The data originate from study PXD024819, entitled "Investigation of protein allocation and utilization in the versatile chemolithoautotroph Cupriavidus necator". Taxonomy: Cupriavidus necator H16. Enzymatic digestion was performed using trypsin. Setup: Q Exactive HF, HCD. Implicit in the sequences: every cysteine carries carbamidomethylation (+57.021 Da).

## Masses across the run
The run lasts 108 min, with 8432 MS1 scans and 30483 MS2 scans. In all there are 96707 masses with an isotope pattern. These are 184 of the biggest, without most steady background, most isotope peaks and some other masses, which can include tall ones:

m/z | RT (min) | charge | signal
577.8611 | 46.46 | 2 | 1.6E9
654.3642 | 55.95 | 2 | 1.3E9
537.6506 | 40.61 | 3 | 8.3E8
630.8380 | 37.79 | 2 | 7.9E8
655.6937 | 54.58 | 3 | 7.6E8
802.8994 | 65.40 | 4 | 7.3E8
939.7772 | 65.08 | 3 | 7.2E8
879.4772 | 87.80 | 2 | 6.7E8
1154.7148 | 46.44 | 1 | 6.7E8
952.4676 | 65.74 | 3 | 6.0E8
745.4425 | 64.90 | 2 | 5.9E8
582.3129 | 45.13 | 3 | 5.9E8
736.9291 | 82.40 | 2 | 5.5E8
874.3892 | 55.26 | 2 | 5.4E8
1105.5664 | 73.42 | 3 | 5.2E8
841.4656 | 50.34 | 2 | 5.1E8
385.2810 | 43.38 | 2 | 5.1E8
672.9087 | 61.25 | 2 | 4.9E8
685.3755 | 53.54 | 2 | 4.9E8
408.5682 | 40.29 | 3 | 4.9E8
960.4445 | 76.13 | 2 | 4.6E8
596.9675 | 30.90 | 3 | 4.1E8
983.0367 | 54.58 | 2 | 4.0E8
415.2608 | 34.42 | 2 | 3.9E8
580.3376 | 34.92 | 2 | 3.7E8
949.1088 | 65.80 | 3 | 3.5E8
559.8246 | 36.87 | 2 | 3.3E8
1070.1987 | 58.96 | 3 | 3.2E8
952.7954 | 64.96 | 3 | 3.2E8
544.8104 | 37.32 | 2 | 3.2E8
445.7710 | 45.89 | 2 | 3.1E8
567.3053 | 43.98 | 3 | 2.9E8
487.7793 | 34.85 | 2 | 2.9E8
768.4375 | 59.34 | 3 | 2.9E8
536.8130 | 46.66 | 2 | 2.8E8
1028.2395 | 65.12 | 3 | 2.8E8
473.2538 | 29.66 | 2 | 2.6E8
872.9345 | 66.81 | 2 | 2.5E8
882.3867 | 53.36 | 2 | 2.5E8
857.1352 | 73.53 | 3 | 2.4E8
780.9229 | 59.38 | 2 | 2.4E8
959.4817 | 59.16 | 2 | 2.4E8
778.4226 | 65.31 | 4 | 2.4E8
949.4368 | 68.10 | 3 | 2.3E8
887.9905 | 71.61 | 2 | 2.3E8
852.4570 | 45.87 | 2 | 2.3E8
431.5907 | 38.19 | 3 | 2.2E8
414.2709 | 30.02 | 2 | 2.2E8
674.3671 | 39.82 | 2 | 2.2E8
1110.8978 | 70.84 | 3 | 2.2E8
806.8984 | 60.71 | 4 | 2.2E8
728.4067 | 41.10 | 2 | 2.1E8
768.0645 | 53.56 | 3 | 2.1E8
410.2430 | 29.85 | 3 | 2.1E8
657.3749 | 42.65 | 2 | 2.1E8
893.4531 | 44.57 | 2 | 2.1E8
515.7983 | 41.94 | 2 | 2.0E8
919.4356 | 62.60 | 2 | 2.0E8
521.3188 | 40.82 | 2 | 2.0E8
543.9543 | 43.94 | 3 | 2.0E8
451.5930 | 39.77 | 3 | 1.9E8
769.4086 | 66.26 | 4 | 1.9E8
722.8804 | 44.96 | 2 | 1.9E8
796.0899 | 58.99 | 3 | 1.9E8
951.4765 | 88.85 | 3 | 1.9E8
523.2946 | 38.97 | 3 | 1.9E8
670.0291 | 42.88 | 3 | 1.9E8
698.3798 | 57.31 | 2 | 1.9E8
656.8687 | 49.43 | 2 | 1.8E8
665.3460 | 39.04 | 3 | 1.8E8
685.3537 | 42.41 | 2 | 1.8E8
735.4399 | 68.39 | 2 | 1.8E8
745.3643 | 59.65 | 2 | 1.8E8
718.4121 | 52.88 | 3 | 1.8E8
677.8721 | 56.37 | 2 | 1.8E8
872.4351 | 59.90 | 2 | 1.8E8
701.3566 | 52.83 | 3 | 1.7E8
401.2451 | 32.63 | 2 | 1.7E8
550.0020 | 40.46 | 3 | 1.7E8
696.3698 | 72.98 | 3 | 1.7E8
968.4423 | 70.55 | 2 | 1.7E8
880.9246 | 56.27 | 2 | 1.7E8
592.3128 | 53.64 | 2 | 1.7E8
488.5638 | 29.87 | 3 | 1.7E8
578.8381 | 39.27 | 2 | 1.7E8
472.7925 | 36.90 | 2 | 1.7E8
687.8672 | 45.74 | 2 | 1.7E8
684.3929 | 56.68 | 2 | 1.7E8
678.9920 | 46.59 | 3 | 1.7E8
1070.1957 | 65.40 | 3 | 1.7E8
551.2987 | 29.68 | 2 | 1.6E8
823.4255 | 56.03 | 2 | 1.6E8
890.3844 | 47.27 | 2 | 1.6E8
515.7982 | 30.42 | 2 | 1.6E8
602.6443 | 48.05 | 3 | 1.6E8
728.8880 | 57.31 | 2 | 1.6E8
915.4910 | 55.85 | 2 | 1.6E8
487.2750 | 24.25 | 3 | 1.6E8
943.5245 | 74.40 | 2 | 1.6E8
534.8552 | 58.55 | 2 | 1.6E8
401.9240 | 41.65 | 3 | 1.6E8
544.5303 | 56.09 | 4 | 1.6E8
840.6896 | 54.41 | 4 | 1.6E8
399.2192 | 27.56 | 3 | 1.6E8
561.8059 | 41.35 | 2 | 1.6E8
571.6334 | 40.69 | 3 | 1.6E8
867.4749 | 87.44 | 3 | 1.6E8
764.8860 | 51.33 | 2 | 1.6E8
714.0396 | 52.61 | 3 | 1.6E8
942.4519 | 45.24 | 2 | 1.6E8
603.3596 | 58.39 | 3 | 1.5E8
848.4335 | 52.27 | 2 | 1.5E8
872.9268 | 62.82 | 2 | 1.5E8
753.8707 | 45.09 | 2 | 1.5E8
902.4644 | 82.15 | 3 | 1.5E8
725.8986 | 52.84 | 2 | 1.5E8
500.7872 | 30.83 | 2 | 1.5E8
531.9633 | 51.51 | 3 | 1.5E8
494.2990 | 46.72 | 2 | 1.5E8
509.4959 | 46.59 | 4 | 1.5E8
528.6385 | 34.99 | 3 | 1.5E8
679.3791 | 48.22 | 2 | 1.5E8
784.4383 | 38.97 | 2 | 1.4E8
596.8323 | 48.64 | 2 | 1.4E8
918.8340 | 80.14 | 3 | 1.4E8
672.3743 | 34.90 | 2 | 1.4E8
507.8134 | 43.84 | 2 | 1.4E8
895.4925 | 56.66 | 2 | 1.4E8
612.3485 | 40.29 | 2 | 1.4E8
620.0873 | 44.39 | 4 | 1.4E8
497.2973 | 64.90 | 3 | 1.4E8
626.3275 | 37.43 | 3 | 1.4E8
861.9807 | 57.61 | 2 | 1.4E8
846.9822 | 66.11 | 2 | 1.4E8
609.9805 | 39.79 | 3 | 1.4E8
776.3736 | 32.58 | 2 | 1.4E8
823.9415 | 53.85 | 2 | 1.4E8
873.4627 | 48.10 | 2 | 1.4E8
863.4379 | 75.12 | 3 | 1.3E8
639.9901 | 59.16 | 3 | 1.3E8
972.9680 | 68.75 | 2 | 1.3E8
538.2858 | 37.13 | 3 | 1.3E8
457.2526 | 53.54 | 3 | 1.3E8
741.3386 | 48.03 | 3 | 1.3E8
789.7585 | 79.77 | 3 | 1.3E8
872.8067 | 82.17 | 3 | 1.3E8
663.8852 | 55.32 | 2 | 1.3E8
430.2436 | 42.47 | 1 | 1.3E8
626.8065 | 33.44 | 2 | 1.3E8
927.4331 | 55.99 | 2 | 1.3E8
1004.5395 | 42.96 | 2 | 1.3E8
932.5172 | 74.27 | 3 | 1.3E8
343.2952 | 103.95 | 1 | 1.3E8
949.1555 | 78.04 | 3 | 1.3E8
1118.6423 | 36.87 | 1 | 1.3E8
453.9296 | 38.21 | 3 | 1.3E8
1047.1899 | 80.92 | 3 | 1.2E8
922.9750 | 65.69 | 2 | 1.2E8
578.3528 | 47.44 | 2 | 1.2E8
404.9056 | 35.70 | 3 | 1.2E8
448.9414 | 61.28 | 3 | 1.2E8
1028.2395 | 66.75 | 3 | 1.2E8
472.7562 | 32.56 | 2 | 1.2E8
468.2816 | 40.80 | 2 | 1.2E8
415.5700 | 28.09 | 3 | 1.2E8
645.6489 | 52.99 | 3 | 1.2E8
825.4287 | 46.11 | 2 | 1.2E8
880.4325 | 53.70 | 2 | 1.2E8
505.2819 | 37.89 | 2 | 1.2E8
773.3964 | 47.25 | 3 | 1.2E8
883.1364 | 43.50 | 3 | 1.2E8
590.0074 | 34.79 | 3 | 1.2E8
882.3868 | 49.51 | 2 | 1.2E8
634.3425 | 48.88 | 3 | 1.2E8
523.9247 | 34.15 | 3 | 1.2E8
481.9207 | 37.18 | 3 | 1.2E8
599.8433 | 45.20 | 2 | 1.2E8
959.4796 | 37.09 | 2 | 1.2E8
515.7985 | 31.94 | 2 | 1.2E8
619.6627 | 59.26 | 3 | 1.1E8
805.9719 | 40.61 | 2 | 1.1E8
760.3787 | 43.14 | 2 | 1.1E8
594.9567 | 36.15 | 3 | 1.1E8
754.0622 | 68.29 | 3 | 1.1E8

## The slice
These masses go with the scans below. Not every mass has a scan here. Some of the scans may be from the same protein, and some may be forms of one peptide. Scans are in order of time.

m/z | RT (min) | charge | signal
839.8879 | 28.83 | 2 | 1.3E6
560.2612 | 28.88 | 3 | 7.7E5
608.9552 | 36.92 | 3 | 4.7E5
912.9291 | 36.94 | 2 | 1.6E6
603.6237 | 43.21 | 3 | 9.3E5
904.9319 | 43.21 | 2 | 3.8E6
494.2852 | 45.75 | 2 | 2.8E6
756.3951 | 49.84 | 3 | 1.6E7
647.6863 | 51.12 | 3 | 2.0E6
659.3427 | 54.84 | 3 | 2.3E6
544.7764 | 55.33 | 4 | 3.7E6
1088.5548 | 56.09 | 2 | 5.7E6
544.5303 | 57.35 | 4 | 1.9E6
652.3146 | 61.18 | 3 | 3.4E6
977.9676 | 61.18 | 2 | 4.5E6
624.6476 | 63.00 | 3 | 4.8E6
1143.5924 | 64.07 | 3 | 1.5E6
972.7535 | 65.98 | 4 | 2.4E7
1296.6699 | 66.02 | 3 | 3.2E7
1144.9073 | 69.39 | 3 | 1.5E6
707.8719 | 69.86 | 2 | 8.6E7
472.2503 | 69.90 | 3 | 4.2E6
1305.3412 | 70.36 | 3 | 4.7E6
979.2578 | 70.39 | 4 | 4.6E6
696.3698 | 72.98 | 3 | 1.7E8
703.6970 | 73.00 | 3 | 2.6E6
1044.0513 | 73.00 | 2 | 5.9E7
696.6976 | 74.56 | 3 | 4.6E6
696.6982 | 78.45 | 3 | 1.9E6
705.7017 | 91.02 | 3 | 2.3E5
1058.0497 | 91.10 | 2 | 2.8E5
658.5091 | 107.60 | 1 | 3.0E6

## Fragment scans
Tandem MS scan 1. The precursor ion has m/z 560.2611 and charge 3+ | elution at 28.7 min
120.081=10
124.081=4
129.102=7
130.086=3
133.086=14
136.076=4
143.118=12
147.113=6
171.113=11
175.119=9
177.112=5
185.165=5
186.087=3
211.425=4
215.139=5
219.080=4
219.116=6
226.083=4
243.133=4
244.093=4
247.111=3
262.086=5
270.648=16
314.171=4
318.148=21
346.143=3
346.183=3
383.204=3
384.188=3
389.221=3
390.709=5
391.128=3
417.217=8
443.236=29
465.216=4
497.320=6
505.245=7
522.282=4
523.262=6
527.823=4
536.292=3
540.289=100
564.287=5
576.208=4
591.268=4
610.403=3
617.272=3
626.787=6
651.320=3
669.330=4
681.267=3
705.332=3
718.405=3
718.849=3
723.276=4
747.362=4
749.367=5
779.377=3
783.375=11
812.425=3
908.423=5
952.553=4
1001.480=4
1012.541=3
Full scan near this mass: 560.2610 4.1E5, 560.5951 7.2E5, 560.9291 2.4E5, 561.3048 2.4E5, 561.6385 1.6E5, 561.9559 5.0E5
Fragment matches: 175.119 (y1); 346.183 (y3); 443.236 (y4); 540.289 (y5); 270.648 (y5^2); 669.330 (y6); 783.375 (y7); 171.113 (b2); 318.148 (b3); 417.217 (b4); 564.287 (b5); 749.367 (b7); 523.262 (y5-NH3); 651.320 (y6-H2O); 143.118 (a2); 389.221 (a4); 536.292 (a5); 186.087 (GQ internal); 219.080 (AM[Oxidation] internal); 219.116 (M[Oxidation]V-CO internal); 226.083 (NE-H2O internal); 244.093 (NE internal); 247.111 (M[Oxidation]V internal); 262.086 (M[Oxidation]N internal); 391.128 (M[Oxidation]NE internal); 465.216 (AM[Oxidation]VF internal); 120.081 (F immonium)
Plausible peptides:
1) VAM[Oxidation]VFGQM[Oxidation]NEPPGNR - firm

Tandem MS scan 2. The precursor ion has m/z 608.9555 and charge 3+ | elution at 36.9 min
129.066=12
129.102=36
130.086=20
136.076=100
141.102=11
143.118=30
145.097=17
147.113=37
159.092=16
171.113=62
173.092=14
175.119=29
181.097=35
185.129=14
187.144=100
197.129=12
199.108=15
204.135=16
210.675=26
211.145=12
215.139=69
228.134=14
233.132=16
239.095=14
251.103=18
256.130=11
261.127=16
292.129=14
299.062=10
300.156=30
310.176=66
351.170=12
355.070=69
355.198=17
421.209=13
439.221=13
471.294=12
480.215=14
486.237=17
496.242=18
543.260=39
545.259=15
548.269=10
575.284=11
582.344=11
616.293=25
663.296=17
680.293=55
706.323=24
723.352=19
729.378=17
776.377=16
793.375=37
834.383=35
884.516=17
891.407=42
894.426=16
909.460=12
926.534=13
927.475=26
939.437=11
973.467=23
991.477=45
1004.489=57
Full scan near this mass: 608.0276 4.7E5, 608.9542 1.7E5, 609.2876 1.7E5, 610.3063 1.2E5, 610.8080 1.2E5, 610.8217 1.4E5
Fragment matches: 147.113 (y1); 204.135 (y2); 351.170 (y3); 480.215 (y4); 680.293 (y6); 793.375 (y7); 894.426 (y8); 991.477 (y9); 496.242 (y9^2); 486.237 (b5); 543.260 (b6); 706.323 (b7); 834.383 (b8); 129.102 (y1-H2O); 130.086 (y1-NH3); 545.259 (y5-CH4SO); 616.293 (y6-CH4SO); 729.378 (y7-CH4SO); 927.475 (y9-CH4SO); 973.467 (y9-H2O); 228.134 (AVG internal); 256.130 (PSA internal); 355.198 (PSAV internal); 575.284 (PSAVGY internal); 136.076 (Y immonium)
Plausible peptides:
1) MPSAVGYQPTLAEEM[Oxidation]GK - firm

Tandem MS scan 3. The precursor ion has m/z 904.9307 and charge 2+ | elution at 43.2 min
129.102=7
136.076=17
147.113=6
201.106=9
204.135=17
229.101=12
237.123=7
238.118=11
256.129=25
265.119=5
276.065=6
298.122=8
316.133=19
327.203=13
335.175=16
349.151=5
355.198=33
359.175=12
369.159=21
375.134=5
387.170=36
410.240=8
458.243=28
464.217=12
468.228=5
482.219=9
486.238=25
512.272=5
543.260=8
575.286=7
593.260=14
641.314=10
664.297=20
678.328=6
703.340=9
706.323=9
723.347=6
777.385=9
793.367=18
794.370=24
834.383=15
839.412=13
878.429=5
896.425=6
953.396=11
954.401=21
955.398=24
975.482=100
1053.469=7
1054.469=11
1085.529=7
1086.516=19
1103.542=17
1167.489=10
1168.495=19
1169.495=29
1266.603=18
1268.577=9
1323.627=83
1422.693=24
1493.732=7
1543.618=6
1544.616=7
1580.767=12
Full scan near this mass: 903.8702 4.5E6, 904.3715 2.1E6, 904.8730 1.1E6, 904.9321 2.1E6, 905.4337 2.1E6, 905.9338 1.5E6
Compared with scan 2, the neutral mass is about 16.00 Da lighter. Recurring here: that scan's b5, b6, b7, b8, y1 and y2. Moved by the same mass: that scan's y3 to 335.175, y4 to 464.217, y6 to 664.297, y7 to 777.385, y8 to 878.429.
Fragment matches: 147.113 (y1); 204.135 (y2); 335.175 (y3); 464.217 (y4); 593.260 (y5); 664.297 (y6); 777.385 (y7); 878.429 (y8); 975.482 (y9); 1103.542 (y10); 1266.603 (y11); 1323.627 (y12); 1422.693 (y13); 1493.732 (y14); 1580.767 (y15); 839.412 (y16^2); 229.101 (b2); 316.133 (b3); 387.170 (b4); 486.238 (b5); 543.260 (b6); 706.323 (b7); 834.383 (b8); 129.102 (y1-H2O); 1085.529 (y10-H2O); 1086.516 (y10-NH3); 703.340 (y13-NH3^2); 298.122 (b3-H2O); 369.159 (b4-H2O); 468.228 (b5-H2O); 201.106 (a2); 359.175 (a4); 458.243 (a5); 678.328 (a7); 896.425 (precursor-NH3^2); 238.118 (PSA-H2O internal); 256.129 (PSA internal); 349.151 (GYQ internal); 355.198 (PSAV internal); 512.272 (PTLAE internal); 575.286 (PSAVGY internal); 641.314 (PTLAEE internal); 136.076 (Y immonium)
Plausible peptides:
1) MPSAVGYQPTLAEEMGK - firm
Likely interfering peptide: YTDCVDVCPVDCFR, charge 2, m/z 903.37; its peaks: 265.119 (b2); 482.219 (y3); 793.367 (y6); 953.396 (y7); 1167.489 (y9)

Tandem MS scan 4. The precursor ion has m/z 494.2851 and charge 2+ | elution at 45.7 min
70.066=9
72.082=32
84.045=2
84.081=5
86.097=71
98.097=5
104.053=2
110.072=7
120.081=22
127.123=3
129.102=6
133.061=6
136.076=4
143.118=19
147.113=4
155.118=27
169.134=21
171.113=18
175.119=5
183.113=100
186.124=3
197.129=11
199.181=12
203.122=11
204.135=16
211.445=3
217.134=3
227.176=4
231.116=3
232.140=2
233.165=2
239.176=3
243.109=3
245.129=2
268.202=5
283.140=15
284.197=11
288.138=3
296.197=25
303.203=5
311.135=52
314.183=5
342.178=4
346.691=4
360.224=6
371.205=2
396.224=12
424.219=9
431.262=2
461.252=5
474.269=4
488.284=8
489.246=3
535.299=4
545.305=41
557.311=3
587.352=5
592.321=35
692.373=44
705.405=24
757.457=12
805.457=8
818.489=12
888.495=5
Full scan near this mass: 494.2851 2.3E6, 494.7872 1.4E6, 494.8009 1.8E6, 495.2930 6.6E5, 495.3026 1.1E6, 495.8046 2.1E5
Fragment matches: 147.113 (y1); 204.135 (y2); 303.203 (y3); 360.224 (y4); 431.262 (y5); 488.284 (y6); 545.305 (y7); 692.373 (y8); 346.691 (y8^2); 805.457 (y9); 183.113 (b2); 296.197 (b3); 557.311 (b6); 129.102 (y1-H2O); 186.124 (y2-H2O); 98.097 (a1); 155.118 (a2); 268.202 (a3); 143.118 (GL-CO internal); 171.113 (GL internal); 243.109 (GGAG internal); 72.082 (V immonium); 84.081 (K-NH3 immonium); 86.097 (L/I immonium); 120.081 (F immonium)
Plausible peptides:
1) [Delta:H(2)C(2)]-VGLFGGAGVGK - tentative

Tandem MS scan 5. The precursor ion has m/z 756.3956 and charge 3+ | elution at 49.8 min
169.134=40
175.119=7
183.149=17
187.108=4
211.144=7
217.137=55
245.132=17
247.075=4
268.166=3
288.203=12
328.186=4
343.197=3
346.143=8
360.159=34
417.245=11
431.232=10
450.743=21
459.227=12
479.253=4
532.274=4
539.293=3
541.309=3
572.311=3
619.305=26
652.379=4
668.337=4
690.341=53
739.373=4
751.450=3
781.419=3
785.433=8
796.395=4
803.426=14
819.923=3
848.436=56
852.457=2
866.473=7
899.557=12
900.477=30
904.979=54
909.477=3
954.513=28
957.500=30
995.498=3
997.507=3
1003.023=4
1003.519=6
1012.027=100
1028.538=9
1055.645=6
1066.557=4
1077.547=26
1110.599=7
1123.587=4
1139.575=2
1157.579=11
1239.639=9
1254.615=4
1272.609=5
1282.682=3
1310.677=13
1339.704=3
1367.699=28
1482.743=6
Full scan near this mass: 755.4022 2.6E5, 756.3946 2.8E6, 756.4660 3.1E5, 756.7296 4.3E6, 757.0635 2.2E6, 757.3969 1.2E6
Fragment matches: 175.119 (y1); 288.203 (y2); 417.245 (y3); 532.274 (y4); 619.305 (y5); 690.341 (y6); 803.426 (y7); 900.477 (y8); 450.743 (y8^2); 957.500 (y9); 479.253 (y9^2); 1028.538 (y10); 1157.579 (y11); 1272.609 (y12); 1482.743 (y14); 819.923 (y15^2); 848.436 (y16^2); 904.979 (y17^2); 954.513 (y18^2); 1012.027 (y19^2); 1077.547 (y20^2); 245.132 (b2); 360.159 (b3); 459.227 (b4); 572.311 (b5); 785.433 (b7); 1110.599 (b10); 1239.639 (b11); 1310.677 (b12); 1367.699 (b13); 1139.575 (y11-H2O); 1003.023 (y19-H2O^2); 1003.519 (y19-NH3^2); 217.137 (a2); 431.232 (a4); 1282.682 (a12); 1339.704 (a13); 183.149 (PI-CO internal); 211.144 (PI internal); 247.075 (MD internal); 268.166 (GPI internal); 328.186 (DVL internal); 346.143 (MDV internal)
Plausible peptides:
1) IMDVLGRPIDEAGPIASDELR - firm

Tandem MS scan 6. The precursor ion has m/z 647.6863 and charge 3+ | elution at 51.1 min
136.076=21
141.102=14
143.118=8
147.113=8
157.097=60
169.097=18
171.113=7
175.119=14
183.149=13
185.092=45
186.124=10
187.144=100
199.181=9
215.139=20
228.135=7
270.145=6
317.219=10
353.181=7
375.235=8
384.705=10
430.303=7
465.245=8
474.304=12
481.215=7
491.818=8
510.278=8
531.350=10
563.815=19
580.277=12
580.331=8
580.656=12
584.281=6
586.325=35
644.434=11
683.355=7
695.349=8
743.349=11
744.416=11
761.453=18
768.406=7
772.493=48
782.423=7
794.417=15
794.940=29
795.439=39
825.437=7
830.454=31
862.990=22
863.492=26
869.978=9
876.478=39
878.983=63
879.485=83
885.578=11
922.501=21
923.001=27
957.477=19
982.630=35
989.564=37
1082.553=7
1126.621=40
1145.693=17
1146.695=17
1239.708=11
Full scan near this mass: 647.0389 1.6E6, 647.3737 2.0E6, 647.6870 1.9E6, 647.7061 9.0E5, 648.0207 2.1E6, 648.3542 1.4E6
Fragment matches: 175.119 (y1); 375.235 (y3); 474.304 (y4); 761.453 (y7); 876.478 (y8); 989.564 (y9); 1126.621 (y10); 563.815 (y10^2); 1239.708 (y11); 744.416 (y13^2); 794.940 (y14^2); 830.454 (y15^2); 878.983 (y16^2); 586.325 (y16^3); 922.501 (y17^2); 185.092 (b2); 353.181 (b4); 869.978 (y16-H2O^2); 157.097 (a2); 270.145 (PAT internal); 795.439 (y14^2 iso1); 879.485 (y16^2 iso1); 923.001 (y17^2 iso1)
Plausible peptides:
1) PSPATTFLHLDSTVVLSR - firm

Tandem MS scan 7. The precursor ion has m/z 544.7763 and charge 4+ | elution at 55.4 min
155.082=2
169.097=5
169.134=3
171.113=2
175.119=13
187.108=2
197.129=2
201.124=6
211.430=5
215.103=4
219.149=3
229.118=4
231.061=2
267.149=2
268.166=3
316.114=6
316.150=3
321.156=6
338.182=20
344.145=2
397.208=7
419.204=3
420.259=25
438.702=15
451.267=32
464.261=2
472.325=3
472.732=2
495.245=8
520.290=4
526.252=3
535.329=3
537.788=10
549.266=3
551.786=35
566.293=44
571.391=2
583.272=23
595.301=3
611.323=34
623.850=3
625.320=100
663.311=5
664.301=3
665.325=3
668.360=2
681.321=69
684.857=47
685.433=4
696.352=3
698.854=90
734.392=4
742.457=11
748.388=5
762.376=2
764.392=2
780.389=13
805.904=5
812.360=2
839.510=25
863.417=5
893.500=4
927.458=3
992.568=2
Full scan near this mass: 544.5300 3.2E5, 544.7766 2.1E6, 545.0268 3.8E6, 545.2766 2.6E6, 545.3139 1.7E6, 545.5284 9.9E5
Fragment matches: 175.119 (y1); 338.182 (y2); 451.267 (y3); 566.293 (y4); 681.321 (y5); 780.389 (y6); 927.458 (y7); 419.204 (b3); 438.702 (b7^2); 495.245 (b8^2); 551.786 (b9^2); 625.320 (b10^2); 698.854 (b11^2); 748.388 (b12^2); 805.904 (b13^2); 863.417 (b14^2); 321.156 (y2-NH3); 549.266 (y4-NH3); 663.311 (y5-H2O); 664.301 (y5-NH3); 762.376 (y6-H2O); 187.108 (VD-CO internal); 201.124 (DI-CO internal); 215.103 (VD internal); 229.118 (DI internal); 231.061 (DN[Deamidated] internal); 344.145 (DN[Deamidated]I internal)
Plausible peptides:
1) FRDEGRDILFFVDN[Deamidated]IYR - firm

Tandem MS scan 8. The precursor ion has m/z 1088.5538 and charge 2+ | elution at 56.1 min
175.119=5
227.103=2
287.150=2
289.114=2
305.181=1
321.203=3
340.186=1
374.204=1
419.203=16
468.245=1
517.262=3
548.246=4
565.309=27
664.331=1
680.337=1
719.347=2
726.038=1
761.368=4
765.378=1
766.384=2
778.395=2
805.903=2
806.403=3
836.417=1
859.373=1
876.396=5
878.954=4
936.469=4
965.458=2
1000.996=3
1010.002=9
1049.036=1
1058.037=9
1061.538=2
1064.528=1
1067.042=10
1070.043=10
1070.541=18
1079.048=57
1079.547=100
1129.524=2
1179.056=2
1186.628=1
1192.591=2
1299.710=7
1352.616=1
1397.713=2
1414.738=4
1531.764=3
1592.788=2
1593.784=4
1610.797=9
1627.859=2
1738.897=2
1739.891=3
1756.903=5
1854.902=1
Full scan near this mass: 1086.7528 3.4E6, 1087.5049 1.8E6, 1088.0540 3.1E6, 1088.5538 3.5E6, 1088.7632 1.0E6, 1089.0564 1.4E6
Fragment matches: 175.119 (y1); 565.309 (y4); 680.337 (y5); 1186.628 (y9); 1299.710 (y10); 1414.738 (y11); 1627.859 (y13); 1756.903 (y14); 878.954 (y14^2); 936.469 (y15^2); 419.203 (b3); 548.246 (b4); 761.368 (b6); 876.396 (b7); 1610.797 (b13); 805.903 (b13^2); 1000.996 (b16^2); 1397.713 (y11-NH3); 1738.897 (y14-H2O); 1739.891 (y14-NH3); 1854.902 (y15-NH3); 287.150 (b2-NH3); 859.373 (b7-NH3); 1592.788 (b13-H2O); 1079.048 (precursor-H2O^2); 1079.547 (precursor-NH3^2); 806.403 (b13^2 iso1); 1593.784 (b13-H2O iso1)
Plausible peptides:
1) FRDEGRDILFFVDNIYR at M+1 - firm

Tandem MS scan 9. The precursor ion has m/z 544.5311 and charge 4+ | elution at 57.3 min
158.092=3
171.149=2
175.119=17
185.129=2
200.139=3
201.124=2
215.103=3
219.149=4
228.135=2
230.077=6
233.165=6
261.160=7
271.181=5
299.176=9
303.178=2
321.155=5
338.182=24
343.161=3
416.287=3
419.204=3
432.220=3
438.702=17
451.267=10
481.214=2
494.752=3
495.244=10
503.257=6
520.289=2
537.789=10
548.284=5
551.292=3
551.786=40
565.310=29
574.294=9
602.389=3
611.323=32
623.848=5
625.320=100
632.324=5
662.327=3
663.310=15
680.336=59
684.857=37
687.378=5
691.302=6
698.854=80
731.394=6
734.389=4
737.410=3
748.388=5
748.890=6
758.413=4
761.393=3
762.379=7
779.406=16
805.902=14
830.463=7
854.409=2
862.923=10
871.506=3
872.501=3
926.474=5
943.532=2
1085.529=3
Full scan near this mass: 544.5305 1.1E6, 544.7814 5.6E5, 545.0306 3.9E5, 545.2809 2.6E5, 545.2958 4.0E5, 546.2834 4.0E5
Against scan 7, the neutral mass is about 0.98 Da lighter. The peaks in common include scan 7's b9^2, b10^2, b11^2, b12^2, b13^2, y1, y2 and y3. Shifted by that mass, divided by the ion's charge: scan 7's b14^2 to 862.923, y4 to 565.310, y5 to 680.336, y6 to 779.406, y7 to 926.474.
Fragment matches: 175.119 (y1); 338.182 (y2); 451.267 (y3); 565.310 (y4); 680.336 (y5); 779.406 (y6); 926.474 (y7); 419.204 (b3); 438.702 (b7^2); 495.244 (b8^2); 551.786 (b9^2); 625.320 (b10^2); 698.854 (b11^2); 748.388 (b12^2); 805.902 (b13^2); 862.923 (b14^2); 158.092 (y1-NH3); 321.155 (y2-NH3); 548.284 (y4-NH3); 662.327 (y5-H2O); 663.310 (y5-NH3); 761.393 (y6-H2O); 762.379 (y6-NH3); 1085.529 (b9-NH3); 854.409 (b14-NH3^2); 200.139 (NI-CO internal); 215.103 (VD internal); 228.135 (NI internal); 230.077 (DN internal); 233.165 (LF-CO internal); 261.160 (LF internal); 343.161 (DNI internal); 748.890 (b12^2 iso1)
Plausible peptides:
1) FRDEGRDILFFVDNIYR - firm
Likely interfering peptide: STTAVNLALALAAEGAR, charge 3, m/z 543.64; its peaks: 303.178 (y3); 432.220 (y4); 503.257 (y5); 574.294 (y6); 687.378 (y7); 758.413 (y8); 871.506 (y9)

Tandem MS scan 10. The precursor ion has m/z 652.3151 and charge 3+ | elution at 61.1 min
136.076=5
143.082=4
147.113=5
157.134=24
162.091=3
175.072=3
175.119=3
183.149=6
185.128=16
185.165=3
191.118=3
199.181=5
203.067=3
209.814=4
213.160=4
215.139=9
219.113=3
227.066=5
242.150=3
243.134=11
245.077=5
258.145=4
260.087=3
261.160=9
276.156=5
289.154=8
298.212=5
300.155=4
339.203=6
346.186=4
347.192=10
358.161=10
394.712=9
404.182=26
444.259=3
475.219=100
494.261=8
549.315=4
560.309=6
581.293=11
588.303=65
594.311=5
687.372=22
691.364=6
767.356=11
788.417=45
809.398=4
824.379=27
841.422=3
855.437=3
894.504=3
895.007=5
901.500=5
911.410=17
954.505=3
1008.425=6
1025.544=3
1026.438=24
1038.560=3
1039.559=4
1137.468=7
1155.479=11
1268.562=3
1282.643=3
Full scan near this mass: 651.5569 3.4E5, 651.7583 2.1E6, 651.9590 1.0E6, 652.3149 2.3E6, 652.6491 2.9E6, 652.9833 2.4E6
Fragment matches: 147.113 (y1); 276.156 (y2); 347.192 (y3); 494.261 (y4); 581.293 (y5); 767.356 (y7); 824.379 (y8); 911.410 (y9); 1026.438 (y10); 1155.479 (y11); 1268.562 (y12); 289.154 (b2); 404.182 (b3); 475.219 (b4); 588.303 (b5); 687.372 (b6); 258.145 (y2-H2O); 1008.425 (y10-H2O); 1137.468 (y11-H2O); 261.160 (a2); 560.309 (a5); 157.134 (AL-CO internal); 175.072 (DS-CO internal); 185.128 (AL internal); 185.165 (LV-CO internal); 191.118 (FA-CO internal); 203.067 (DS internal); 213.160 (LV internal); 215.139 (LE-CO internal); 219.113 (FA internal); 227.066 (ED-H2O internal); 243.134 (LE internal); 245.077 (ED internal); 260.087 (DSG internal); 300.155 (DAL internal); 358.161 (LED internal); 136.076 (Y immonium)
Plausible peptides:
1) [Delta:H(2)C(2)]-VYDALVLEDSGDASFAEK - good

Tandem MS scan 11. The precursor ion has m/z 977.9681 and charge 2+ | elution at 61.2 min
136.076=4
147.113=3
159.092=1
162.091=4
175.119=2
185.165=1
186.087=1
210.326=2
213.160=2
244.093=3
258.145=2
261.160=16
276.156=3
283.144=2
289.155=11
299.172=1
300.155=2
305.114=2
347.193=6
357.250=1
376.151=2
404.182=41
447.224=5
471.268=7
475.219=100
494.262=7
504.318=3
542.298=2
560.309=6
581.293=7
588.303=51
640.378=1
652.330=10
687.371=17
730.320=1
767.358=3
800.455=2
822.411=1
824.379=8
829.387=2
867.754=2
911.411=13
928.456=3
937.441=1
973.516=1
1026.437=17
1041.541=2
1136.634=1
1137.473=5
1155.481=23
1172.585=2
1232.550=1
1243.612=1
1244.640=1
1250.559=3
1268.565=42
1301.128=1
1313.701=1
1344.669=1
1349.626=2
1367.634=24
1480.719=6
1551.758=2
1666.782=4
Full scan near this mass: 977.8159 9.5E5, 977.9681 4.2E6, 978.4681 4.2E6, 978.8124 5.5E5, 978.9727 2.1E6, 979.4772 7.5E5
The same neutral mass as scan 10, at another charge and at about the same time. The peaks in common include scan 10's y4, y5, y7, y8, y9, y10, y11 and y12.
Fragment matches: 147.113 (y1); 276.156 (y2); 347.193 (y3); 494.262 (y4); 581.293 (y5); 652.330 (y6); 767.358 (y7); 824.379 (y8); 911.411 (y9); 1026.437 (y10); 1155.481 (y11); 1268.565 (y12); 1367.634 (y13); 1480.719 (y14); 1551.758 (y15); 1666.782 (y16); 289.155 (b2); 404.182 (b3); 475.219 (b4); 588.303 (b5); 687.371 (b6); 800.455 (b7); 258.145 (y2-H2O); 1137.473 (y11-H2O); 1250.559 (y12-H2O); 1349.626 (y13-H2O); 261.160 (a2); 447.224 (a4); 560.309 (a5); 185.165 (LV-CO internal); 213.160 (LV internal); 244.093 (GDA internal); 300.155 (DAL internal); 136.076 (Y immonium)
Plausible peptides:
1) [Delta:H(2)C(2)]-VYDALVLEDSGDASFAEK - good

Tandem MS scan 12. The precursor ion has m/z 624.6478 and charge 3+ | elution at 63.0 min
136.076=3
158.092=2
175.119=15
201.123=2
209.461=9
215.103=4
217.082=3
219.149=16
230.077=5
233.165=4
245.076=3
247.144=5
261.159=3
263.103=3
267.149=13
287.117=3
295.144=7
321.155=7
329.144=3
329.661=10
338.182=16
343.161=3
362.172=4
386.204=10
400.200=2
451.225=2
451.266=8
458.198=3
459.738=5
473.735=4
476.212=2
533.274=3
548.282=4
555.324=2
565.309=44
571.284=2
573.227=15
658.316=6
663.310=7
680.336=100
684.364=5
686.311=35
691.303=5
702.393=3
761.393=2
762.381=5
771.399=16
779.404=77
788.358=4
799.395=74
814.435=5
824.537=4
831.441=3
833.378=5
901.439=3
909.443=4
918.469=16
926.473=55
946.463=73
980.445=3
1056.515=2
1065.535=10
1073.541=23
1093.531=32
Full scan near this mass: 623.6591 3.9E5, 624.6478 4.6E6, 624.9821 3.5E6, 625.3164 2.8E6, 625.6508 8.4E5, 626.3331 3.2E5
Relative to scan 9, the neutral mass is about 303.17 Da lighter. Recurring here: that scan's y1, y2, y3, y4, y5, y6 and y7. Moved by the same mass, divided by the ion's charge: that scan's b7^2 to 287.117 (b5^2 here), b9^2 to 400.200 (b7^2 here), b10^2 to 473.735 (b8^2 here).
Fragment matches: 175.119 (y1); 338.182 (y2); 451.266 (y3); 565.309 (y4); 680.336 (y5); 779.404 (y6); 926.473 (y7); 1073.541 (y8); 814.435 (y13^2); 245.076 (b2); 458.198 (b4); 573.227 (b5); 287.117 (b5^2); 686.311 (b6); 799.395 (b7); 400.200 (b7^2); 946.463 (b8); 473.735 (b8^2); 1093.531 (b9); 158.092 (y1-NH3); 321.155 (y2-NH3); 548.282 (y4-NH3); 663.310 (y5-NH3); 761.393 (y6-H2O); 762.381 (y6-NH3); 909.443 (y7-NH3); 1056.515 (y8-NH3); 217.082 (a2); 658.316 (a6); 771.399 (a7); 918.469 (a8); 1065.535 (a9); 215.103 (VD internal); 219.149 (FV-CO internal); 230.077 (DN internal); 233.165 (LF-CO internal); 247.144 (FV internal); 261.159 (LF internal); 267.149 (FF-CO internal); 295.144 (FF internal); 329.144 (VDN internal); 343.161 (DNI internal); 362.172 (FVD internal); 476.212 (FVDN internal); 136.076 (Y immonium)
Plausible peptides:
1) DEGRDILFFVDNIYR - firm

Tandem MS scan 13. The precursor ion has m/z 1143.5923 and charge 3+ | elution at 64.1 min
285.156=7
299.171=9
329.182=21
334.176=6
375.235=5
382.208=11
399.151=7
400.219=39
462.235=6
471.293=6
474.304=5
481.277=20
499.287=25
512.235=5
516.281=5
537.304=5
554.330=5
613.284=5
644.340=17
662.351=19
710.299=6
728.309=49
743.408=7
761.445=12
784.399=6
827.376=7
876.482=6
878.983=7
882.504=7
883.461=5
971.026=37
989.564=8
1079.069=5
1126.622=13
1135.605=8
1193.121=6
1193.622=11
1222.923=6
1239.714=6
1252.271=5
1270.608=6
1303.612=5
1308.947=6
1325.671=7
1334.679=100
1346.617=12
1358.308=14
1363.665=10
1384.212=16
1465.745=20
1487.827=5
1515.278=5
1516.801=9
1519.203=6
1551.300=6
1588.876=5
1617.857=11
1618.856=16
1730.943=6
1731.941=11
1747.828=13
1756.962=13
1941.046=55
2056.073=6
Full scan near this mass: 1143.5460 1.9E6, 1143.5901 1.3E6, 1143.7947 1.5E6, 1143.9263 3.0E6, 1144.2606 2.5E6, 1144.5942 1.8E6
Relative to scan 6, the neutral mass is about 1487.72 Da heavier. The peaks in common include that scan's y3, y4, y7, y8, y9, y10, y11 and y16^2.
Fragment matches: 375.235 (y3); 474.304 (y4); 761.445 (y7); 876.482 (y8); 989.564 (y9); 1126.622 (y10); 1239.714 (y11); 1487.827 (y13); 1588.876 (y14); 1756.962 (y16); 878.983 (y16^2); 1941.046 (y18); 971.026 (y18^2); 2056.073 (y19); 1079.069 (y20^2); 1135.605 (y21^2); 1193.121 (y22^2); 1384.212 (y26^2); 1465.745 (y27^2); 1515.278 (y28^2); 329.182 (b3); 400.219 (b4); 499.287 (b5); 662.351 (b6); 382.208 (b4-H2O); 481.277 (b5-H2O); 644.340 (b6-H2O); 743.408 (b7-H2O); 471.293 (a5); 299.171 (QAV internal); 334.176 (AVY internal); 399.151 (PADD internal); 462.235 (QAVY internal); 512.235 (PADDL internal); 613.284 (PADDLT internal); 1193.622 (y22^2 iso1)
Plausible peptides:
1) SIQAVYVPADDLTDPSPATTFLHLDSTVVLSR - firm

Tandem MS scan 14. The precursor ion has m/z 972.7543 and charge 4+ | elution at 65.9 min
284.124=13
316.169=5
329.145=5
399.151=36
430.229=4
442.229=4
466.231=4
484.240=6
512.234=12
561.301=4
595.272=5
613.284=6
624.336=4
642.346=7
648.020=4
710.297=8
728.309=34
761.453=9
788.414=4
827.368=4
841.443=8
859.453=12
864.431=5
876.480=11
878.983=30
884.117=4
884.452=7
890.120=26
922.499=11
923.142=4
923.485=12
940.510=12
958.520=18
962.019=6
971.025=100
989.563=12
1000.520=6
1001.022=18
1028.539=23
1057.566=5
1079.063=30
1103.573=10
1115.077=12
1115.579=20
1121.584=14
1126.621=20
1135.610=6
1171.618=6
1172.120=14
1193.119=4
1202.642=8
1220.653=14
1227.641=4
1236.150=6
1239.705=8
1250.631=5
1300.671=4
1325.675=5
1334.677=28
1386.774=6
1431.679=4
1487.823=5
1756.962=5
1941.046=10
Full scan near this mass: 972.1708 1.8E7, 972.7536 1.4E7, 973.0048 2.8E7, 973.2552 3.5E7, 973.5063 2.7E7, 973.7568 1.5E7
Against scan 13, this peptide measures about 459.23 Da heavier. Shared peaks include scan 13's y13, y16, y16^2, y18, y18^2, y20^2, y21^2 and y22^2. Moved by the same mass: scan 13's b3 to 788.414 (b8 here), b4 to 859.453 (b9 here), b5 to 958.520 (b10 here), b6 to 1121.584 (b11 here).
Fragment matches: 761.453 (y7); 876.480 (y8); 989.563 (y9); 1126.621 (y10); 1239.705 (y11); 1386.774 (y12); 1487.823 (y13); 1756.962 (y16); 878.983 (y16^2); 922.499 (y17^2); 1941.046 (y18); 971.025 (y18^2); 1028.539 (y19^2); 1079.063 (y20^2); 1135.610 (y21^2); 1193.119 (y22^2); 1250.631 (y23^2); 1334.677 (y25^2); 890.120 (y25^3); 923.142 (y26^3); 788.414 (b8); 859.453 (b9); 958.520 (b10); 1121.584 (b11); 1220.653 (b12); 430.229 (y8-NH3^2); 962.019 (y18-H2O^2); 1325.675 (y25-H2O^2); 442.229 (b5-H2O); 642.346 (b7-H2O); 841.443 (b9-H2O); 940.510 (b10-H2O); 1103.573 (b11-H2O); 1202.642 (b12-H2O); 1300.671 (b13-NH3); 284.124 (PAD internal); 399.151 (PADD internal); 512.234 (PADDL internal); 613.284 (PADDLT internal)
Plausible peptides:
1) TGSITSIQAVYVPADDLTDPSPATTFLHLDSTVVLSR - firm

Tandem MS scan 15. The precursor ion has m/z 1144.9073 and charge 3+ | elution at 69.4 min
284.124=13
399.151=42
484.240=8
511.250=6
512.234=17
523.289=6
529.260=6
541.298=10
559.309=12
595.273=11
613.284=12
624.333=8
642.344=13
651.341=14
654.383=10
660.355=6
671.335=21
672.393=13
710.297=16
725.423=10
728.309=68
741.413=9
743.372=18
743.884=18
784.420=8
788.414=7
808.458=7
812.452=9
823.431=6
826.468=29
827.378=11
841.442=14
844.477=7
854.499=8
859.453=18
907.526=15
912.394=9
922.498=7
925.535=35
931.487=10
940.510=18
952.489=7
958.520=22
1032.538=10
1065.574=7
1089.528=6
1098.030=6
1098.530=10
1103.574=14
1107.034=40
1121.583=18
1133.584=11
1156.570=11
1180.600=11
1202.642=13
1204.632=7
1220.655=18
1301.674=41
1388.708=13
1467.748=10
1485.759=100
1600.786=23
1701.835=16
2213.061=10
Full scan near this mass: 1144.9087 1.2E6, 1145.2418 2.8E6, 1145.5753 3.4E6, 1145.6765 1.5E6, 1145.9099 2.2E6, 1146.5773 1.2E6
Compared with scan 14, the neutral mass is about 455.29 Da lighter. Recurring here: that scan's b8, b9, b10, b11 and b12. Moved by the same mass: scan 14's y10 to 671.335 (y6 here), y11 to 784.420 (y7 here), y12 to 931.487 (y8 here), y13 to 1032.538 (y9 here), y16 to 1301.674 (y12 here).
Fragment matches: 671.335 (y6); 784.420 (y7); 931.487 (y8); 1032.538 (y9); 1133.584 (y10); 1204.632 (y11); 1301.674 (y12); 651.341 (y12^2); 1388.708 (y13); 1485.759 (y14); 1600.786 (y15); 1701.835 (y16); 2213.061 (y21); 1107.034 (y21^2); 1156.570 (y22^2); 660.355 (b7); 788.414 (b8); 859.453 (b9); 958.520 (b10); 1121.583 (b11); 1220.655 (b12); 1467.748 (y14-H2O); 1098.030 (y21-H2O^2); 529.260 (b6-H2O); 642.344 (b7-H2O); 841.442 (b9-H2O); 940.510 (b10-H2O); 1103.574 (b11-H2O); 1202.642 (b12-H2O); 284.124 (PAD internal); 399.151 (PADD internal); 512.234 (PADDL internal); 613.284 (PADDLT internal); 1098.530 (y21-H2O^2 iso1)
Plausible peptides:
1) TGSITSIQAVYVPADDLTDPSPATTFLHLDSTV - firm

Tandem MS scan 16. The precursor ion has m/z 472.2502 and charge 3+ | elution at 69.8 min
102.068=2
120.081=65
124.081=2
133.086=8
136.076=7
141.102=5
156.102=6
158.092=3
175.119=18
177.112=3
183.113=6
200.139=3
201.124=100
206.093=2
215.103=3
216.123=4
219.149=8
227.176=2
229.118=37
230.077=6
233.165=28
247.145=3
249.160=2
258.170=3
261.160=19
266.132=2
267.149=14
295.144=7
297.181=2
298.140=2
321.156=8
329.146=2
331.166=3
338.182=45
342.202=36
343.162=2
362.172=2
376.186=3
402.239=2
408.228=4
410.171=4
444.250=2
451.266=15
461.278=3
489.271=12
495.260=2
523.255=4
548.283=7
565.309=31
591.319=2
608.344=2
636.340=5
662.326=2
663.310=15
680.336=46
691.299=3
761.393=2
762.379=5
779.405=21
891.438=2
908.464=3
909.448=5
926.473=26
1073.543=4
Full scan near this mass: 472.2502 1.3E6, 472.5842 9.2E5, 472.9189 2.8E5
Compared with scan 12, the neutral mass is about 457.19 Da lighter. Shared peaks include scan 12's y1, y2, y3, y4, y5, y6, y7 and y8. Shifted by that mass: scan 12's b6 to 229.118 (b2 here), b7 to 342.202 (b3 here), b8 to 489.271 (b4 here), b9 to 636.340 (b5 here).
Fragment matches: 175.119 (y1); 338.182 (y2); 451.266 (y3); 565.309 (y4); 680.336 (y5); 779.405 (y6); 926.473 (y7); 1073.543 (y8); 229.118 (b2); 342.202 (b3); 489.271 (b4); 636.340 (b5); 158.092 (y1-NH3); 321.156 (y2-NH3); 548.283 (y4-NH3); 662.326 (y5-H2O); 663.310 (y5-NH3); 761.393 (y6-H2O); 762.379 (y6-NH3); 908.464 (y7-H2O); 909.448 (y7-NH3); 201.124 (a2); 461.278 (a4); 608.344 (a5); 215.103 (VD internal); 219.149 (FV-CO internal); 227.176 (IL internal); 230.077 (DN internal); 233.165 (LF-CO internal); 247.145 (FV internal); 261.160 (LF internal); 267.149 (FF-CO internal); 295.144 (FF internal); 329.146 (VDN internal); 343.162 (DNI internal); 362.172 (FVD internal); 408.228 (LFF internal); 120.081 (F immonium); 136.076 (Y immonium)
Plausible peptides:
1) DILFFVDNIYR - firm

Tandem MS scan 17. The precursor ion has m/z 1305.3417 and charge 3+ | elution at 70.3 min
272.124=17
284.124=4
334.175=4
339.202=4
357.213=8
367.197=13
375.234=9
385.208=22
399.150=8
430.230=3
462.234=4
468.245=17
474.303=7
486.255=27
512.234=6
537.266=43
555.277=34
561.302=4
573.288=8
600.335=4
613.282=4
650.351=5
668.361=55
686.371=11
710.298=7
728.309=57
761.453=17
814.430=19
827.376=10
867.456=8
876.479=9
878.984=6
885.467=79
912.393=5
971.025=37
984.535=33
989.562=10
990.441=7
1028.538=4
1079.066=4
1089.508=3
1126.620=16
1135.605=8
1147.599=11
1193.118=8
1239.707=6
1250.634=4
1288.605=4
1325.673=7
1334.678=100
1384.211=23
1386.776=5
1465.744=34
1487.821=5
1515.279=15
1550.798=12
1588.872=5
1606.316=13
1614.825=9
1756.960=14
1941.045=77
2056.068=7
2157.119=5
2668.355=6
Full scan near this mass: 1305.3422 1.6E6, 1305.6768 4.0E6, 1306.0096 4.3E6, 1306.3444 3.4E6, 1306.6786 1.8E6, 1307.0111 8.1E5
Compared with scan 14, the neutral mass is about 26.02 Da heavier. Shared peaks include scan 14's y18, y18^2, y19^2, y20^2, y21^2, y22^2, y23^2 and y25^2. Shifted by that mass: scan 14's b8 to 814.430, b9 to 885.467, b10 to 984.535, b11 to 1147.599.
Fragment matches: 375.234 (y3); 474.303 (y4); 761.453 (y7); 876.479 (y8); 989.562 (y9); 1126.620 (y10); 1239.707 (y11); 1386.776 (y12); 1487.821 (y13); 1588.872 (y14); 1756.960 (y16); 878.984 (y16^2); 1941.045 (y18); 971.025 (y18^2); 2056.068 (y19); 1028.538 (y19^2); 2157.119 (y20); 1079.066 (y20^2); 1135.605 (y21^2); 1193.118 (y22^2); 1250.634 (y23^2); 2668.355 (y25); 1334.678 (y25^2); 1384.211 (y26^2); 1465.744 (y27^2); 1515.279 (y28^2); 1550.798 (y29^2); 1614.825 (y30^2); 272.124 (b3); 385.208 (b4); 486.255 (b5); 573.288 (b6); 686.371 (b7); 814.430 (b8); 885.467 (b9); 984.535 (b10); 1147.599 (b11); 430.230 (y8-NH3^2); 1325.673 (y25-H2O^2); 1606.316 (y30-NH3^2); 367.197 (b4-H2O); 468.245 (b5-H2O); 555.277 (b6-H2O); 668.361 (b7-H2O); 867.456 (b9-H2O); 357.213 (a4); 284.124 (PAD internal); 334.175 (AVY internal); 399.150 (PADD internal); 462.234 (QAVY internal); 512.234 (PADDL internal); 613.282 (PADDLT internal)
Plausible peptides:
1) [Delta:H(2)C(2)]-TGSITSIQAVYVPADDLTDPSPATTFLHLDSTVVLSR - good

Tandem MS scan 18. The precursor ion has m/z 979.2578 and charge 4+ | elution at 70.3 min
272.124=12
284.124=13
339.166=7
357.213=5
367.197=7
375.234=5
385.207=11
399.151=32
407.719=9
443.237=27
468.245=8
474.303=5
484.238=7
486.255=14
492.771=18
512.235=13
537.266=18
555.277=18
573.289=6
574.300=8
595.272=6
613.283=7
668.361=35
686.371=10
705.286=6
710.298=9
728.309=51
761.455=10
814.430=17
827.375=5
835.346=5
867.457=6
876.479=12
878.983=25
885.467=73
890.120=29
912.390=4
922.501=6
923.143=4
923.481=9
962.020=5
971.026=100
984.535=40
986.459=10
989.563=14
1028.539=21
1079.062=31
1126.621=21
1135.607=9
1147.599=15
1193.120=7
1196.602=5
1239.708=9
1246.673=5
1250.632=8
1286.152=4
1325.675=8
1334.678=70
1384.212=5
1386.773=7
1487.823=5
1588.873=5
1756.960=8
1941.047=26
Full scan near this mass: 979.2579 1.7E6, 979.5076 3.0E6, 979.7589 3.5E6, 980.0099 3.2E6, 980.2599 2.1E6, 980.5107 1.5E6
The same neutral mass as scan 17, at another charge and at about the same time. Shared peaks include that scan's y18^2, y19^2, y20^2, y21^2, y22^2, y23^2, y25^2 and y26^2.
Fragment matches: 375.234 (y3); 474.303 (y4); 761.455 (y7); 876.479 (y8); 989.563 (y9); 1126.621 (y10); 1239.708 (y11); 1386.773 (y12); 1487.823 (y13); 1588.873 (y14); 1756.960 (y16); 878.983 (y16^2); 922.501 (y17^2); 1941.047 (y18); 971.026 (y18^2); 1028.539 (y19^2); 1079.062 (y20^2); 1135.607 (y21^2); 1193.120 (y22^2); 1250.632 (y23^2); 1286.152 (y24^2); 1334.678 (y25^2); 890.120 (y25^3); 1384.212 (y26^2); 923.143 (y26^3); 272.124 (b3); 385.207 (b4); 486.255 (b5); 573.289 (b6); 686.371 (b7); 814.430 (b8); 885.467 (b9); 984.535 (b10); 1147.599 (b11); 1246.673 (b12); 962.020 (y18-H2O^2); 1325.675 (y25-H2O^2); 367.197 (b4-H2O); 468.245 (b5-H2O); 555.277 (b6-H2O); 668.361 (b7-H2O); 867.457 (b9-H2O); 357.213 (a4); 284.124 (PAD internal); 399.151 (PADD internal); 512.235 (PADDL internal); 613.283 (PADDLT internal); 923.481 (y26^3 iso1)
Plausible peptides:
1) [Delta:H(2)C(2)]-TGSITSIQAVYVPADDLTDPSPATTFLHLDSTVVLSR - fair

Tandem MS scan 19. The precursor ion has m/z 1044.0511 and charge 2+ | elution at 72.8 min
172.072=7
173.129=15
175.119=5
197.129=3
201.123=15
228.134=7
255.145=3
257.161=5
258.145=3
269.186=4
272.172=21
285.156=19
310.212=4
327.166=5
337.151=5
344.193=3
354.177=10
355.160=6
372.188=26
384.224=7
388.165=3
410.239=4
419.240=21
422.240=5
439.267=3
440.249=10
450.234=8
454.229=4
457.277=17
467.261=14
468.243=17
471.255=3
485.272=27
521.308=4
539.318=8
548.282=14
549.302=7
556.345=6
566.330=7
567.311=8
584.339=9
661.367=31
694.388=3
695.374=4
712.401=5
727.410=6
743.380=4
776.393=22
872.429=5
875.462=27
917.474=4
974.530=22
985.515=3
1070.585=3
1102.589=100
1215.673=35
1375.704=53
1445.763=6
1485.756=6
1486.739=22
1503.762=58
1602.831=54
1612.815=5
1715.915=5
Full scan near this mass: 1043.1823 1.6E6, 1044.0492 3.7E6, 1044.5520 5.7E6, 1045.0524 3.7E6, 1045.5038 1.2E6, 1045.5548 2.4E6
Fragment matches: 175.119 (y1); 272.172 (y2); 419.240 (y3); 548.282 (y4); 661.367 (y5); 776.393 (y6); 875.462 (y7); 974.530 (y8); 1102.589 (y10); 1215.673 (y11); 1375.704 (y12); 1503.762 (y13); 1602.831 (y14); 1715.915 (y15); 201.123 (b2); 258.145 (b3); 372.188 (b4); 485.272 (b5); 584.339 (b6); 712.401 (b7); 872.429 (b8); 985.515 (b9); 255.145 (y2-NH3); 1485.756 (y13-H2O); 1486.739 (y13-NH3); 743.380 (y13-H2O^2); 354.177 (b4-H2O); 355.160 (b4-NH3); 467.261 (b5-H2O); 468.243 (b5-NH3); 566.330 (b6-H2O); 567.311 (b6-NH3); 694.388 (b7-H2O); 695.374 (b7-NH3); 173.129 (a2); 344.193 (a4); 457.277 (a5); 556.345 (a6); 172.072 (GN internal); 228.134 (NI internal); 285.156 (IGN internal); 384.224 (GNIV internal); 388.165 (VQC internal)
Plausible peptides:
1) SIGNIVQCIGAVVDIEFPR - firm

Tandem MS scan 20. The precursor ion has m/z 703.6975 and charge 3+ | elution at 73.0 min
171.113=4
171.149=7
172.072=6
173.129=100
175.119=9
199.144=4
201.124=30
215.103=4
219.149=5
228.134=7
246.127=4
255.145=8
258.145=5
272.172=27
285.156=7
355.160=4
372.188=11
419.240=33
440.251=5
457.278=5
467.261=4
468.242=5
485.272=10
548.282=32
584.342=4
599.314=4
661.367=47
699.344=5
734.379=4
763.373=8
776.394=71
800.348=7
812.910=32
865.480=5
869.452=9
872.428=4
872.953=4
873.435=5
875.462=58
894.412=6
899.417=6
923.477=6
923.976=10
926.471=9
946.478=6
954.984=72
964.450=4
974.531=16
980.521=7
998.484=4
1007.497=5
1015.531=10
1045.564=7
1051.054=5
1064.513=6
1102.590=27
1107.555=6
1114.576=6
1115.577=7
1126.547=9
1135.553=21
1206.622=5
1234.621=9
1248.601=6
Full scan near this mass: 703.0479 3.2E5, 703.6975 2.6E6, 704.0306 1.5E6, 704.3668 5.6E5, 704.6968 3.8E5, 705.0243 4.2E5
Fragment matches: none made
Plausible peptides: unassigned

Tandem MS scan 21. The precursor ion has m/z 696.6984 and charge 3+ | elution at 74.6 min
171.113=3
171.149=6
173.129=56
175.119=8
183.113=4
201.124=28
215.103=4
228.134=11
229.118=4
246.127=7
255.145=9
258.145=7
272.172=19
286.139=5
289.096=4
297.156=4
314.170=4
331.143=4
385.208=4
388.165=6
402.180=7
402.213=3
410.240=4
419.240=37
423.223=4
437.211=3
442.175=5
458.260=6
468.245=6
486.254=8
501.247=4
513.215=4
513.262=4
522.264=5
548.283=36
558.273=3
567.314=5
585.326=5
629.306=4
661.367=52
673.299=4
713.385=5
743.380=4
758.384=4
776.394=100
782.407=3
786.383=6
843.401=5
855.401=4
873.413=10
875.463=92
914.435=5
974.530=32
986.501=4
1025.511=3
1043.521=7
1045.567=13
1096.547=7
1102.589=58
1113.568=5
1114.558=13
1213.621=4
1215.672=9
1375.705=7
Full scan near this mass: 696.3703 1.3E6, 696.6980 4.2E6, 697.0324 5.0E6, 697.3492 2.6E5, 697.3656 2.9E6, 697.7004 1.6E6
Relative to scan 19, the neutral mass is about 0.99 Da heavier. The peaks in common include that scan's y4, y5, y6, y7, y8, y10, y11 and y12. Moved by the same mass: that scan's b5 to 486.254, b6 to 585.326, b7 to 713.385, b8 to 873.413, b9 to 986.501.
Fragment matches: 175.119 (y1); 272.172 (y2); 419.240 (y3); 548.283 (y4); 661.367 (y5); 776.394 (y6); 875.463 (y7); 974.530 (y8); 1045.567 (y9); 1102.589 (y10); 1215.672 (y11); 1375.705 (y12); 201.124 (b2); 258.145 (b3); 486.254 (b5); 585.326 (b6); 713.385 (b7); 873.413 (b8); 986.501 (b9); 1043.521 (b10); 1114.558 (b11); 1213.621 (b12); 255.145 (y2-NH3); 402.213 (y3-NH3); 758.384 (y6-H2O); 743.380 (y13-H2O^2); 183.113 (b2-H2O); 468.245 (b5-H2O); 567.314 (b6-H2O); 855.401 (b8-H2O); 1025.511 (b10-H2O); 1096.547 (b11-H2O); 173.129 (a2); 458.260 (a5); 171.113 (IG internal); 215.103 (VD internal); 228.134 (VQ internal); 229.118 (N[Deamidated]I internal); 286.139 (IGN[Deamidated] internal); 289.096 (QC internal); 314.170 (VVD internal); 331.143 (CIG internal); 385.208 (GN[Deamidated]IV internal); 388.165 (VQC internal); 402.180 (QCI internal); 501.247 (IVQC internal)
Plausible peptides:
1) SIGN[Deamidated]IVQCIGAVVDIEFPR - firm

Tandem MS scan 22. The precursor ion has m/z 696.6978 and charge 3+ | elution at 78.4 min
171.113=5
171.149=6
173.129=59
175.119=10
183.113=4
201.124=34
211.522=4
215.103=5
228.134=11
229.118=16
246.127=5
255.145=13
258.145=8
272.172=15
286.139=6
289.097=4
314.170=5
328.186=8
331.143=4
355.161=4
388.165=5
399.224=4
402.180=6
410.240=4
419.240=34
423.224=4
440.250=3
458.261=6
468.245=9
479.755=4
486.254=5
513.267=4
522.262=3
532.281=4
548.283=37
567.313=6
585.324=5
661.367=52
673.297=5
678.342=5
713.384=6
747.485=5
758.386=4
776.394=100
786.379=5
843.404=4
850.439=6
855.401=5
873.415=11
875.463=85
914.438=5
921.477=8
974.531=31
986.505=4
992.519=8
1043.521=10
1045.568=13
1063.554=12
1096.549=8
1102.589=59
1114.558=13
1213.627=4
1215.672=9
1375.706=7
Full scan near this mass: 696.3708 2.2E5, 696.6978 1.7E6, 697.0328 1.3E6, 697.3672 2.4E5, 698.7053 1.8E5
Same precursor as scan 21, but 4 min later. Shared peaks include scan 21's y5, y6, y7, y8, y9, y10, y11 and y12.
Fragment matches: 175.119 (y1); 272.172 (y2); 419.240 (y3); 548.283 (y4); 661.367 (y5); 776.394 (y6); 875.463 (y7); 974.531 (y8); 1045.568 (y9); 1102.589 (y10); 1215.672 (y11); 1375.706 (y12); 201.124 (b2); 258.145 (b3); 486.254 (b5); 585.324 (b6); 713.384 (b7); 873.415 (b8); 986.505 (b9); 1043.521 (b10); 1114.558 (b11); 1213.627 (b12); 255.145 (y2-NH3); 758.386 (y6-H2O); 992.519 (y18-NH3^2); 183.113 (b2-H2O); 355.161 (b4-H2O); 468.245 (b5-H2O); 567.313 (b6-H2O); 855.401 (b8-H2O); 1096.549 (b11-H2O); 173.129 (a2); 458.261 (a5); 171.113 (IG internal); 215.103 (VD internal); 228.134 (VQ internal); 229.118 (N[Deamidated]I internal); 286.139 (IGN[Deamidated] internal); 289.097 (QC internal); 314.170 (VVD internal); 328.186 (N[Deamidated]IV internal); 331.143 (CIG internal); 388.165 (VQC internal); 399.224 (IGN[Deamidated]I internal); 402.180 (QCI internal)
Plausible peptides:
1) SIGN[Deamidated]IVQCIGAVVDIEFPR - firm

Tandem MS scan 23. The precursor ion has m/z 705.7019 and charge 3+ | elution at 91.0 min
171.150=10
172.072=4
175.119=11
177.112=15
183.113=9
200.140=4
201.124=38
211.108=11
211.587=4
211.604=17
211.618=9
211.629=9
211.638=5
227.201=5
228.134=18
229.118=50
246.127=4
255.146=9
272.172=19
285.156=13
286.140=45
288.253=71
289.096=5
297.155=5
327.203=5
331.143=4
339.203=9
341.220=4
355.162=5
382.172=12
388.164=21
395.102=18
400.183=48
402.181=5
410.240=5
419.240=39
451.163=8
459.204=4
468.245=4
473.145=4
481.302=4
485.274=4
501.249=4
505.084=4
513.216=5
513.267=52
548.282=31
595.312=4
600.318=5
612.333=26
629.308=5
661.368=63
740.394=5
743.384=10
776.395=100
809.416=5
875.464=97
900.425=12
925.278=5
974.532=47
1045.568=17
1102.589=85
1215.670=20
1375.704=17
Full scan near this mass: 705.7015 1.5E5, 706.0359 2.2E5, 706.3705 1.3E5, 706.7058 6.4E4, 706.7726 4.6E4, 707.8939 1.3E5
Against scan 19, the neutral mass is about 28.00 Da heavier. Shared peaks include scan 19's y4, y5, y6, y7, y8, y10, y11 and y12. Moved by the same mass: scan 19's b2 to 229.118, b3 to 286.140, b4 to 400.183, b5 to 513.267, b6 to 612.333.
Fragment matches: 175.119 (y1); 272.172 (y2); 419.240 (y3); 548.282 (y4); 661.368 (y5); 776.395 (y6); 875.464 (y7); 974.532 (y8); 1045.568 (y9); 1102.589 (y10); 1215.670 (y11); 1375.704 (y12); 229.118 (b2); 286.140 (b3); 400.183 (b4); 513.267 (b5); 612.333 (b6); 740.394 (b7); 900.425 (b8); 255.146 (y2-NH3); 743.384 (y13-H2O^2); 211.108 (b2-H2O); 382.172 (b4-H2O); 595.312 (b6-NH3); 201.124 (a2); 485.274 (a5); 172.072 (GN internal); 200.140 (NI-CO internal); 228.134 (NI internal); 285.156 (IGN internal); 289.096 (QC internal); 327.203 (NIV internal); 331.143 (CIG internal); 341.220 (IVQ internal); 388.164 (VQC internal); 402.181 (QCI internal); 459.204 (QCIG internal); 501.249 (IVQC internal)
Plausible peptides:
1) [Formyl]-SIGNIVQCIGAVVDIEFPR - good

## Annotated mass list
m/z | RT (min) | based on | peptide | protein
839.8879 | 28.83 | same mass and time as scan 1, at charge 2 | VAM[Oxidation]VFGQM[Oxidation]NEPPGNR | atpD
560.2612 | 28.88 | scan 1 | VAM[Oxidation]VFGQM[Oxidation]NEPPGNR | atpD
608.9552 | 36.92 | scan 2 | MPSAVGYQPTLAEEM[Oxidation]GK | atpD
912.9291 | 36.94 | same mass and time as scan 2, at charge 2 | MPSAVGYQPTLAEEM[Oxidation]GK | atpD
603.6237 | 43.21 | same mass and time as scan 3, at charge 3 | MPSAVGYQPTLAEEMGK | atpD
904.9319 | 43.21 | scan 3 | MPSAVGYQPTLAEEMGK | atpD
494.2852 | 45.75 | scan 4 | [Delta:H(2)C(2)]-VGLFGGAGVGK (uncertain) | atpD, if the peptide is right
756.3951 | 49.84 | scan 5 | IMDVLGRPIDEAGPIASDELR | atpD
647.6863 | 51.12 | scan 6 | PSPATTFLHLDSTVVLSR | atpD
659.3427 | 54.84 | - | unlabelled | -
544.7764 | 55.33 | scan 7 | FRDEGRDILFFVDN[Deamidated]IYR | atpD
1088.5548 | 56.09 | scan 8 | FRDEGRDILFFVDNIYR at M+1 | atpD
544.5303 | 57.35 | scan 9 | FRDEGRDILFFVDNIYR | atpD
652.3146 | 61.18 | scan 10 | [Delta:H(2)C(2)]-VYDALVLEDSGDASFAEK | atpD
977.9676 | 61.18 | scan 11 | [Delta:H(2)C(2)]-VYDALVLEDSGDASFAEK | atpD
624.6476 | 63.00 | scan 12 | DEGRDILFFVDNIYR | atpD
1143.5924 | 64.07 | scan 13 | SIQAVYVPADDLTDPSPATTFLHLDSTVVLSR | atpD
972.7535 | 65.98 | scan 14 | TGSITSIQAVYVPADDLTDPSPATTFLHLDSTVVLSR | atpD
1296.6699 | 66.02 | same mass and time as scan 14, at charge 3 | TGSITSIQAVYVPADDLTDPSPATTFLHLDSTVVLSR | atpD
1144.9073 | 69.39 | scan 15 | TGSITSIQAVYVPADDLTDPSPATTFLHLDSTV | atpD
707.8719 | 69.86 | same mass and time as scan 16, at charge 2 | DILFFVDNIYR | atpD
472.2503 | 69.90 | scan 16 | DILFFVDNIYR | atpD
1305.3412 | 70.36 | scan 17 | [Delta:H(2)C(2)]-TGSITSIQAVYVPADDLTDPSPATTFLHLDSTVVLSR | atpD
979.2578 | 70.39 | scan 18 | [Delta:H(2)C(2)]-TGSITSIQAVYVPADDLTDPSPATTFLHLDSTVVLSR (uncertain) | atpD, if the peptide is right
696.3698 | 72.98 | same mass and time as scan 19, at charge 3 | SIGNIVQCIGAVVDIEFPR | atpD
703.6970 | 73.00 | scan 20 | unlabelled | -
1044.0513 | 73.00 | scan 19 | SIGNIVQCIGAVVDIEFPR | atpD
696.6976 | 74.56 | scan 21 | SIGN[Deamidated]IVQCIGAVVDIEFPR | atpD
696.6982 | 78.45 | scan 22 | SIGN[Deamidated]IVQCIGAVVDIEFPR | atpD
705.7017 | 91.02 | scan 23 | [Formyl]-SIGNIVQCIGAVVDIEFPR | atpD
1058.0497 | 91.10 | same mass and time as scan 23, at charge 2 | [Formyl]-SIGNIVQCIGAVVDIEFPR | atpD
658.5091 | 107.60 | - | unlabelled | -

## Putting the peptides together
- Scans 1, 2, 3, 5, 6, 7, 8, 9, 10, 11, 12, 13, 14, 15, 16, 17, 19, 21, 22 and 23: 12 peptides of ATP synthase subunit beta (atpD, Q0K5M7). These scans cover residues 2-20, 26-43, 94-114, 209-223, 237-253, 268-284 and 294-330 of its 467 residues. Scans 4 and 18 may belong here too.